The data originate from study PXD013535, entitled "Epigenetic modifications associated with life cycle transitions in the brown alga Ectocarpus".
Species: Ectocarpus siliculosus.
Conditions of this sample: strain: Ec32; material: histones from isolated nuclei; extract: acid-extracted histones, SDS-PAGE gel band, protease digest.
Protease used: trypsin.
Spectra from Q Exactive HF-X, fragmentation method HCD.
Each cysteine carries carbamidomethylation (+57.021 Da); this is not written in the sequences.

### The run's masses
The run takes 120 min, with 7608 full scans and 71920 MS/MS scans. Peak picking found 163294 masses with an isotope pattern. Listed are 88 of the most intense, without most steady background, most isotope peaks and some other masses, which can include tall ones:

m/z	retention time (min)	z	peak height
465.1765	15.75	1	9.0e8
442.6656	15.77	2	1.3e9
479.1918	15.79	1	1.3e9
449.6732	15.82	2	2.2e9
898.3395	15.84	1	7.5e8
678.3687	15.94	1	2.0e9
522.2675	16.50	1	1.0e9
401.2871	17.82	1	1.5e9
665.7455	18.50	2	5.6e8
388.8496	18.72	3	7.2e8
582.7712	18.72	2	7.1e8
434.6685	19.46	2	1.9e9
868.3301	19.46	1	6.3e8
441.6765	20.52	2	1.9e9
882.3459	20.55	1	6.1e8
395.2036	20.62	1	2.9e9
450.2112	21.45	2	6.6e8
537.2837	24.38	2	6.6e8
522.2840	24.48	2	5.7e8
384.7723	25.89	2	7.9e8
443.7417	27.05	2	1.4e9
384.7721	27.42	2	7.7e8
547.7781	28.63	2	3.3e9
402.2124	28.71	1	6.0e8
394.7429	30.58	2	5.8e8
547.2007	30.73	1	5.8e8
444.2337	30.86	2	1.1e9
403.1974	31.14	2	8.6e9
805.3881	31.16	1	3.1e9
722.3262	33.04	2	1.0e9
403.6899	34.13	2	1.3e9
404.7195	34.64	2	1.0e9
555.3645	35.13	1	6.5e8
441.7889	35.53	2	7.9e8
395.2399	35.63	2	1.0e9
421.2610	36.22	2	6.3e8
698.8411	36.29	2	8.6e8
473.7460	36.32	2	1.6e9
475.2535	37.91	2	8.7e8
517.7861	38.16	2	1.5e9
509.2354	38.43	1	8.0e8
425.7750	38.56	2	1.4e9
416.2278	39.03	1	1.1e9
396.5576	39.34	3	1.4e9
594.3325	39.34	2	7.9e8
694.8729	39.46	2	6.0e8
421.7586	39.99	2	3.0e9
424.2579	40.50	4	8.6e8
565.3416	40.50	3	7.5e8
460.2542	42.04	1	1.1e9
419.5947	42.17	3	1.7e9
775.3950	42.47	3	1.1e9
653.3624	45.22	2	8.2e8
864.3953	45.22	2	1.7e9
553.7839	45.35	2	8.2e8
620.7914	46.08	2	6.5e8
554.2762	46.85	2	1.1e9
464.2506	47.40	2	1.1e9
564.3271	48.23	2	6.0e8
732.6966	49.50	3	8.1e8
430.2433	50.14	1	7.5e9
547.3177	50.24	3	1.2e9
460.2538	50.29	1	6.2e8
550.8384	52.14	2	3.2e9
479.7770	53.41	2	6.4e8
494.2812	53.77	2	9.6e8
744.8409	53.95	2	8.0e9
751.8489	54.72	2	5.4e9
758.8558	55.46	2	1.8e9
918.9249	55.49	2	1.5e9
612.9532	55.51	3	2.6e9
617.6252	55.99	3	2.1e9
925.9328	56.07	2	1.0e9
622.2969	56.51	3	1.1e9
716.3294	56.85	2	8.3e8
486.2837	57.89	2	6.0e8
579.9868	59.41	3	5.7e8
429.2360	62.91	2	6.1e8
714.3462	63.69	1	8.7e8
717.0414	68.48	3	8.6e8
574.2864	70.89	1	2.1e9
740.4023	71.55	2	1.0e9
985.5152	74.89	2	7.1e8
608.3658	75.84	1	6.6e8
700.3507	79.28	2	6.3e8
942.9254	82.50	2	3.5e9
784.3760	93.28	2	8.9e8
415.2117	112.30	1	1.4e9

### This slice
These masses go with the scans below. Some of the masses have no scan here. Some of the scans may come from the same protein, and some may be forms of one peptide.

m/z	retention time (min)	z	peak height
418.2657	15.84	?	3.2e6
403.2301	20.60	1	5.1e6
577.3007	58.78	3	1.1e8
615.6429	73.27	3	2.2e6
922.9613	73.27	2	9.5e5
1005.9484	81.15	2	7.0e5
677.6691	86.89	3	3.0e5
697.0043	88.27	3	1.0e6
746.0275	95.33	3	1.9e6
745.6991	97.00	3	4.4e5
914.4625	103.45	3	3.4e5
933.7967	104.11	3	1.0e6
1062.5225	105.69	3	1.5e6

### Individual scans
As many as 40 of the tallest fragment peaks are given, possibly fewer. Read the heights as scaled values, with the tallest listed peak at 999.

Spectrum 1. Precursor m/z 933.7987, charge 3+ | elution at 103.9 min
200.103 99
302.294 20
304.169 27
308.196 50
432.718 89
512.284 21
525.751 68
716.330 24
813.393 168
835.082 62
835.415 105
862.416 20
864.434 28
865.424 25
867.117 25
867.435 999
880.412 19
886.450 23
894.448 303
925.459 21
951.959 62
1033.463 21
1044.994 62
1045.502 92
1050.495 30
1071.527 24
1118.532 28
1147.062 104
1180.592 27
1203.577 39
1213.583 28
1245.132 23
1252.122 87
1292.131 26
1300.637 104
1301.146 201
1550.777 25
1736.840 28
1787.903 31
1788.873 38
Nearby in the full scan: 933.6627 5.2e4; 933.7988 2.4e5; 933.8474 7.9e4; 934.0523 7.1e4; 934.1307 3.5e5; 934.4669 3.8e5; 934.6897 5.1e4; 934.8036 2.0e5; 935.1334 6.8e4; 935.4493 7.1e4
Identified fragments: y4^2+ (304.169), y6 (864.434), y6^2+ (432.718), y8 (1050.495), y8^2+ (525.751), y15 (1787.903), y15^2+ (894.448), y16^2+ (951.959), y17^2+ (1044.994), y18^2+ (1118.532), y19^2+ (1147.062), y20^2+ (1203.577), y21^2+ (1252.122), y21^3+ (835.082), y22^2+ (1300.637), y22^3+ (867.435), b2 (200.103), y8-NH3 (1033.463), y22-NH3^2+ (1292.131), int. PPL (308.196), int. PPLGF (512.284), y21^3+ 13C (835.415), y17^2+ 13C (1045.502), y22^2+ 13C (1301.146)
Call: AQPPLGFWDPLGLLEDADQERFER
ID confidence: 0.90

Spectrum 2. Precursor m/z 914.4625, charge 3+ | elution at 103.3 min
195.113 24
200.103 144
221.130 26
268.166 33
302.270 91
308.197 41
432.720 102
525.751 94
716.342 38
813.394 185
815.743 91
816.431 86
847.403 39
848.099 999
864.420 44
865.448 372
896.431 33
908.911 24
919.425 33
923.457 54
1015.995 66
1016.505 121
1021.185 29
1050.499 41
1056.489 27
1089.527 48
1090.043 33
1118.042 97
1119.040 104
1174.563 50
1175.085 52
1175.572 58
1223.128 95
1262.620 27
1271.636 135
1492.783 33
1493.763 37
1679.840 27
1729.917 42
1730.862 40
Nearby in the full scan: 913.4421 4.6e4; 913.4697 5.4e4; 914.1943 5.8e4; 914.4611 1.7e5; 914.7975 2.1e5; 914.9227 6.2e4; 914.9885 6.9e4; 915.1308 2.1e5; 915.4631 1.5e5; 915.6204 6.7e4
Identified fragments: y6 (864.420), y6^2+ (432.720), y8 (1050.499), y8^2+ (525.751), y15^2+ (865.448), y17^2+ (1015.995), y18^2+ (1089.527), y19^2+ (1118.042), y21^2+ (1223.128), y21^3+ (815.743), y22^2+ (1271.636), y22^3+ (848.099), b2 (200.103), y6-NH3 (847.403), b12-NH3 (1262.620), int. PLG (268.166), int. PPL (308.197), int. PLGFWD (716.342), y17^2+ 13C (1016.505)
Call: AQPPLGFWDPLGLLADADQERFER
ID confidence: 0.90

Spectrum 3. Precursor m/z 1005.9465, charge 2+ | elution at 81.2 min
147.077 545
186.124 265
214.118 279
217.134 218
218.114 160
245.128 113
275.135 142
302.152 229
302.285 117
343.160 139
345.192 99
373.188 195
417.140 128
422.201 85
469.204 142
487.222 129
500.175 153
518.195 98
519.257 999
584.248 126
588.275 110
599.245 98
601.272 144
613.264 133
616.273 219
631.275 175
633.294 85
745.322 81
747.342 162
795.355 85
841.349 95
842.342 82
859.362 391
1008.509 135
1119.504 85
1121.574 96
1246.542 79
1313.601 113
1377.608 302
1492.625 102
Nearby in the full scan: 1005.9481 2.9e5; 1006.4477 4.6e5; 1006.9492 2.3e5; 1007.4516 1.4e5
Identified fragments: y1 (147.077), y2 (218.114), y3 (275.135), y4 (422.201), y5 (519.257), y6 (633.294), y8 (747.342), y14 (1377.608), b2 (214.118), b3 (343.160), b5 (487.222), b15 (1492.625), b5-H2O (469.204), b6-H2O (616.273), b12-H2O (1246.542), a2 (186.124), int. FP-CO (217.134), int. FP (245.128), int. FPG (302.152), int. PFGA (373.188), int. PGDM[Oxidation] (417.140), int. PGDM[Oxidation]T (518.195), int. PGDM[Oxidation]TI (631.275)
Call: NVEGSFPGDM[Oxidation]TIGGNPFGAQ
ID confidence: 0.99

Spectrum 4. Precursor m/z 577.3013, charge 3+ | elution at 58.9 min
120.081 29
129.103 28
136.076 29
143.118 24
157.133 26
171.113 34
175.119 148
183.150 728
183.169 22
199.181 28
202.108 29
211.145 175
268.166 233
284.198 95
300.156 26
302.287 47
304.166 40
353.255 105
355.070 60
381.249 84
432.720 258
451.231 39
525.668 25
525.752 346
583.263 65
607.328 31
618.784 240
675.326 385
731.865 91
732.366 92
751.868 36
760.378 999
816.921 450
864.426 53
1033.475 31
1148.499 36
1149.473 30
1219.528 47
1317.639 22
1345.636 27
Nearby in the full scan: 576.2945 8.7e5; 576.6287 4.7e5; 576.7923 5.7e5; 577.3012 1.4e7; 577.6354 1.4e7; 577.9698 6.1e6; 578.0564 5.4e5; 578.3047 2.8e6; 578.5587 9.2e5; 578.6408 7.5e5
Relative to scan 2, the neutral mass is about 1011.48 Da lighter. The peaks in common include scan 2's y6, y6^2+ and y8^2+.
Identified fragments: y1 (175.119), y3 (451.231), y4 (607.328), y6 (864.426), y6^2+ (432.720), y8^2+ (525.752), y9^2+ (583.263), y10^2+ (618.784), y11^2+ (675.326), y12^2+ (731.865), y13^2+ (760.378), y14^2+ (816.921), b2 (211.145), b3 (268.166), b4 (381.249), y8-NH3 (1033.475), y9-NH3 (1148.499), y10-NH3 (1219.528), y13-NH3^2+ (751.868), a2 (183.150), a4 (353.255), int. LG-CO (143.118), int. LG (171.113), int. LGL (284.198), int. LAD (300.156), imm(F) (120.081), y12^2+ 13C (732.366)
Call: PLGLLADADQERFER
ID confidence: 0.99

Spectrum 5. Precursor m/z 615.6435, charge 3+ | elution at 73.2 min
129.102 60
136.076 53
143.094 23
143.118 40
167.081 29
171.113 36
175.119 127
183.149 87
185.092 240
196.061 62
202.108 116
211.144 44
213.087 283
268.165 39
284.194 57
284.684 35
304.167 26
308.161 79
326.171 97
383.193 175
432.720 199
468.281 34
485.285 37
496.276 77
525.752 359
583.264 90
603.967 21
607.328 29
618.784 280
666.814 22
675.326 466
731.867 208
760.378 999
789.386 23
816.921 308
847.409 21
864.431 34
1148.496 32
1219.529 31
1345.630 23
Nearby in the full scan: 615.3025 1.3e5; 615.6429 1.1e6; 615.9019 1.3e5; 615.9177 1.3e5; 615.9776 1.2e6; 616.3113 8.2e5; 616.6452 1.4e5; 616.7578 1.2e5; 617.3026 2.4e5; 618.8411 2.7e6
Against scan 4, the neutral mass is about 115.03 Da heavier. Recurring here: that scan's y6^2+, y8^2+, y9^2+, y10^2+, y11^2+, y12^2+, y13^2+ and y14^2+. Moved by the same mass: that scan's b2 to 326.171 (b3 here), b3 to 383.193 (b4 here), b4 to 496.276 (b5 here).
Identified fragments: y1 (175.119), y4 (607.328), y6 (864.431), y6^2+ (432.720), y8^2+ (525.752), y9^2+ (583.264), y10^2+ (618.784), y11^2+ (675.326), y12^2+ (731.867), y13^2+ (760.378), y14^2+ (816.921), b2 (213.087), b3 (326.171), b4 (383.193), b5 (496.276), y6-NH3 (847.409), y9-NH3 (1148.496), y10-NH3 (1219.529), y11-NH3^2+ (666.814), b3-H2O (308.161), a2 (185.092), a5 (468.281), int. LG-CO (143.118), int. LG (171.113), int. PL-CO (183.149), int. PL (211.144), int. PLG (268.165)
Call: DPLGLLADADQERFER
ID confidence: 0.99

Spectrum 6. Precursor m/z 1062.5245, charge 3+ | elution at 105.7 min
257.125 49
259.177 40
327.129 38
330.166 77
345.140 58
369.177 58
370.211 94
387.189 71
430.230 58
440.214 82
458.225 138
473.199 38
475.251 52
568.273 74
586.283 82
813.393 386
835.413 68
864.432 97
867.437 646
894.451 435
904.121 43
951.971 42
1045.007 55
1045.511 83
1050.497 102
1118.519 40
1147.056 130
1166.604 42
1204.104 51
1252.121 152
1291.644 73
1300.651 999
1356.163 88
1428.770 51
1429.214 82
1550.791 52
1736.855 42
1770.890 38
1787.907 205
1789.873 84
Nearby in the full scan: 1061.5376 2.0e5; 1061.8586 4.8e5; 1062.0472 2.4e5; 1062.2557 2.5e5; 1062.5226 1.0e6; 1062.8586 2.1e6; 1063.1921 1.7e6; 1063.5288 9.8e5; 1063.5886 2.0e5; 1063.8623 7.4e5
Against scan 1, this peptide measures about 386.18 Da heavier. Recurring here: that scan's y8, y15, y15^2+, y16^2+, y17^2+, y19^2+, y21^2+ and y22^2+. Shifted by that mass: that scan's b2 to 586.283 (b6 here).
Identified fragments: y6 (864.432), y8 (1050.497), y15 (1787.907), y15^2+ (894.451), y16^2+ (951.971), y17^2+ (1045.007), y19^2+ (1147.056), y21^2+ (1252.121), y22^2+ (1300.651), b3 (330.166), b4 (387.189), b5 (458.225), b6 (586.283), y15-NH3 (1770.890), y22-H2O^2+ (1291.644), y23-NH3^2+ (1356.163), b4-H2O (369.177), b5-H2O (440.214), b6-H2O (568.273), a5 (430.230), int. GAQ (257.125), int. IGAQ (370.211), y17^2+ 13C (1045.511)
Call: SEIGAQPPLGFWDPLGLLEDADQERFER
ID confidence: 0.90

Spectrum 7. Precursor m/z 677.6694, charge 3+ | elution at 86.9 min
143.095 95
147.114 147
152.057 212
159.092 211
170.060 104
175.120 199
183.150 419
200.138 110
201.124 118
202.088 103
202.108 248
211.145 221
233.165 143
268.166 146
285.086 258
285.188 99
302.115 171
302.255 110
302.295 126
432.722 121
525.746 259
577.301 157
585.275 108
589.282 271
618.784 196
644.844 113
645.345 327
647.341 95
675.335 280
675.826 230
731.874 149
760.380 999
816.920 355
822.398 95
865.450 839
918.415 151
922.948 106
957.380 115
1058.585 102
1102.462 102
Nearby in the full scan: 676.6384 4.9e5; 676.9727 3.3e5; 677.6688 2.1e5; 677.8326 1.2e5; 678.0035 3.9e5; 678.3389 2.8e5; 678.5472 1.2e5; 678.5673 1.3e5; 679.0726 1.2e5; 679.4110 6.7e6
Compared with scan 5, this peptide measures about 186.08 Da heavier. Shared peaks include scan 5's y1, y6^2+, y8^2+, y10^2+, y11^2+, y12^2+, y13^2+ and y14^2+.
Identified fragments: y1 (175.120), y6^2+ (432.722), y8^2+ (525.746), y10^2+ (618.784), y11^2+ (675.335), y12^2+ (731.874), y13^2+ (760.380), y14^2+ (816.920), y15^2+ (865.450), y15^3+ (577.301), y16^2+ (922.948), b2 (302.115), int. PL-CO (183.150), int. PL (211.145), int. PLG (268.166), imm(W) (159.092)
Call: WDPLGLLADADQERFER
ID confidence: 0.99

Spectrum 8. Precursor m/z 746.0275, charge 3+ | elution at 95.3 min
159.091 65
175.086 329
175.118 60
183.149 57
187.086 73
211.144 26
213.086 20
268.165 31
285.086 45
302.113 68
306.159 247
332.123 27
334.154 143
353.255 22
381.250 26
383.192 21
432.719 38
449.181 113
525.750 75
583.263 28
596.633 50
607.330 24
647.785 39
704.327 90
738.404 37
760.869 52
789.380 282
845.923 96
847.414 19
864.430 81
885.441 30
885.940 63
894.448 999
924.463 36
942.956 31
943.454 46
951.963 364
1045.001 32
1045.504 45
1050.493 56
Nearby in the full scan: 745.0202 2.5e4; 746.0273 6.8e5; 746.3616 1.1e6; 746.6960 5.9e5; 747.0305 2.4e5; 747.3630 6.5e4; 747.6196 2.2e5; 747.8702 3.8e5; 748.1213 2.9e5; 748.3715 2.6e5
Against scan 1, this peptide measures about 563.31 Da lighter. Shared peaks include scan 1's y6, y6^2+, y8, y8^2+, y15^2+, y16^2+ and y17^2+.
Identified fragments: y1 (175.118), y4 (607.330), y6 (864.430), y6^2+ (432.719), y8 (1050.493), y8^2+ (525.750), y9^2+ (583.263), y10^2+ (647.785), y11^2+ (704.327), y12^2+ (760.869), y13^2+ (789.380), y14^2+ (845.923), y15^2+ (894.448), y15^3+ (596.633), y16^2+ (951.963), y17^2+ (1045.001), b2 (334.154), b3 (449.181), y15-H2O^2+ (885.441), y15-NH3^2+ (885.940), y16-H2O^2+ (942.956), y16-NH3^2+ (943.454), a2 (306.159), int. PL-CO (183.149), int. PL (211.144), int. DP (213.086), int. PLG (268.165), int. WD (302.113), int. PLGL (381.250), int. DPLG (383.192), imm(W) (159.091), y17^2+ 13C (1045.504)
Call: FWDPLGLLEDADQERFER
ID confidence: 0.99

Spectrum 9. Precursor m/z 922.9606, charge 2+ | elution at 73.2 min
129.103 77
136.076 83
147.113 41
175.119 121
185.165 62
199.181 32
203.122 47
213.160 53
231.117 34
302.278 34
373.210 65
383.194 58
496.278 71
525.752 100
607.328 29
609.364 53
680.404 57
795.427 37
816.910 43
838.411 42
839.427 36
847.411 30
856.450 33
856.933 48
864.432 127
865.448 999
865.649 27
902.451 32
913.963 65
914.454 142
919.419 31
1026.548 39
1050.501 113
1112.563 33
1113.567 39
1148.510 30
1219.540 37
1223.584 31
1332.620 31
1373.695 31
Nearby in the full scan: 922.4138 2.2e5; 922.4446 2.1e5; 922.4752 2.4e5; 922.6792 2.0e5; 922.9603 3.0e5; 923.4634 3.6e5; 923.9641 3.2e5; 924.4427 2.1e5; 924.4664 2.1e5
Same neutral mass as scan 5, in a different charge state and at about the same time. The peaks in common include that scan's b4, b5, y1, y4, y6 and y8^2+.
Identified fragments: y1 (175.119), y4 (607.328), y6 (864.432), y8 (1050.501), y8^2+ (525.752), y15^2+ (865.448), b4 (383.194), b5 (496.278), b6 (609.364), b7 (680.404), b8 (795.427), y6-NH3 (847.411), y9-NH3 (1148.510), y10-NH3 (1219.540), y11-NH3 (1332.620), y15-H2O^2+ (856.450), y15-NH3^2+ (856.933), prec-H2O^2+ (913.963), prec-NH3^2+ (914.454)
Call: DPLGLLADADQERFER
ID confidence: 0.99

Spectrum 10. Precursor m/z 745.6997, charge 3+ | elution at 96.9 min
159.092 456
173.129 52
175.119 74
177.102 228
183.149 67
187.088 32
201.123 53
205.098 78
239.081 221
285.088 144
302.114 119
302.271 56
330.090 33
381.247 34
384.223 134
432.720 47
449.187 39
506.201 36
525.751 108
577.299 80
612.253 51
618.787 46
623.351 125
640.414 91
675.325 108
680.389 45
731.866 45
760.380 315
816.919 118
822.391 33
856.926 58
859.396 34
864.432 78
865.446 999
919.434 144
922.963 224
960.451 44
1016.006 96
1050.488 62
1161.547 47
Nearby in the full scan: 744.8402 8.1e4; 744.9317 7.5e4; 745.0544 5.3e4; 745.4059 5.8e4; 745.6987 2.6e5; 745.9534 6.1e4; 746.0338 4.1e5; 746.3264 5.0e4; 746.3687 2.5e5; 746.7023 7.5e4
Compared with scan 7, the neutral mass is about 204.09 Da heavier. Recurring here: that scan's y8^2+, y10^2+, y11^2+, y12^2+, y13^2+, y14^2+, y15^2+ and y16^2+. Moved by the same mass: scan 7's b2 to 506.201 (b4 here).
Identified fragments: y1 (175.119), y6 (864.432), y6^2+ (432.720), y8 (1050.488), y8^2+ (525.751), y10^2+ (618.787), y11^2+ (675.325), y12^2+ (731.866), y13^2+ (760.380), y14^2+ (816.919), y15^2+ (865.446), y16^2+ (922.963), y17^2+ (1016.006), b2 (205.098), b4 (506.201), y15-NH3^2+ (856.926), b2-H2O (187.088), a2 (177.102), int. WD (302.114), int. PLGL (381.247), imm(W) (159.092)
Call: GFWDPLGLLADADQERFER
ID confidence: 0.99

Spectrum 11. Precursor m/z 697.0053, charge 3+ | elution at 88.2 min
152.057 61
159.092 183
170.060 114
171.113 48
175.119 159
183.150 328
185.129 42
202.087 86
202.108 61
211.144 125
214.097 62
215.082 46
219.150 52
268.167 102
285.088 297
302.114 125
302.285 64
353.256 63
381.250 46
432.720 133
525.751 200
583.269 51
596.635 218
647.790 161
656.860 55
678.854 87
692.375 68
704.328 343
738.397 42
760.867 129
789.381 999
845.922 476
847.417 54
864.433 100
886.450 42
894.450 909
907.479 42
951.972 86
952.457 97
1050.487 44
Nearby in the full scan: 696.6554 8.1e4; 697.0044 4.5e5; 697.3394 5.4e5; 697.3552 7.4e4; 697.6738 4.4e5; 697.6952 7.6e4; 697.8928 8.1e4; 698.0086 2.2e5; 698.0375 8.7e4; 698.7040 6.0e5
Against scan 8, this peptide measures about 147.07 Da lighter. The peaks in common include scan 8's y10^2+, y11^2+, y12^2+, y13^2+, y14^2+, y15^2+, y15^3+ and y16^2+. Moved by the same mass: that scan's b3 to 302.114 (b2 here).
Identified fragments: y1 (175.119), y6 (864.433), y6^2+ (432.720), y8 (1050.487), y8^2+ (525.751), y9^2+ (583.269), y10^2+ (647.790), y11^2+ (704.328), y12^2+ (760.867), y13^2+ (789.381), y14^2+ (845.922), y15^2+ (894.450), y15^3+ (596.635), y16^2+ (951.972), b2 (302.114), int. LG (171.113), int. PL-CO (183.150), int. PL (211.144), int. PLG (268.167), int. PLGL (381.250), imm(W) (159.092)
Call: WDPLGLLEDADQERFER
ID confidence: 0.99

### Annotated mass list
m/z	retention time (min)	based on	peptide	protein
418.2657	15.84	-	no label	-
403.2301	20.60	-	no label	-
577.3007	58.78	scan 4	PLGLLADADQERFER	a variant or close relative of LHCP48
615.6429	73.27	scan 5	DPLGLLADADQERFER	a variant or close relative of LHCP48
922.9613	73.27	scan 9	DPLGLLADADQERFER	a variant or close relative of LHCP48
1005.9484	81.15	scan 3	NVEGSFPGDM[Oxidation]TIGGNPFGAQ	a variant or close relative of LHCP48
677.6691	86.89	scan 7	WDPLGLLADADQERFER	a variant or close relative of LHCP48
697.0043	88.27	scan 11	WDPLGLLEDADQERFER	LHCP48
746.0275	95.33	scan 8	FWDPLGLLEDADQERFER	LHCP48
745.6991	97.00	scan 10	GFWDPLGLLADADQERFER	a variant or close relative of LHCP48
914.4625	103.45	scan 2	AQPPLGFWDPLGLLADADQERFER	a variant or close relative of LHCP48
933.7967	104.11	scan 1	AQPPLGFWDPLGLLEDADQERFER	LHCP48
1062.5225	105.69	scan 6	SEIGAQPPLGFWDPLGLLEDADQERFER	LHCP48

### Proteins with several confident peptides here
- Scans 1, 2, 3, 4, 5, 6, 7, 8, 9, 10 and 11: 10 peptides of Light harvesting complex protein (LHCP48, D8LNK6) or of its close relatives.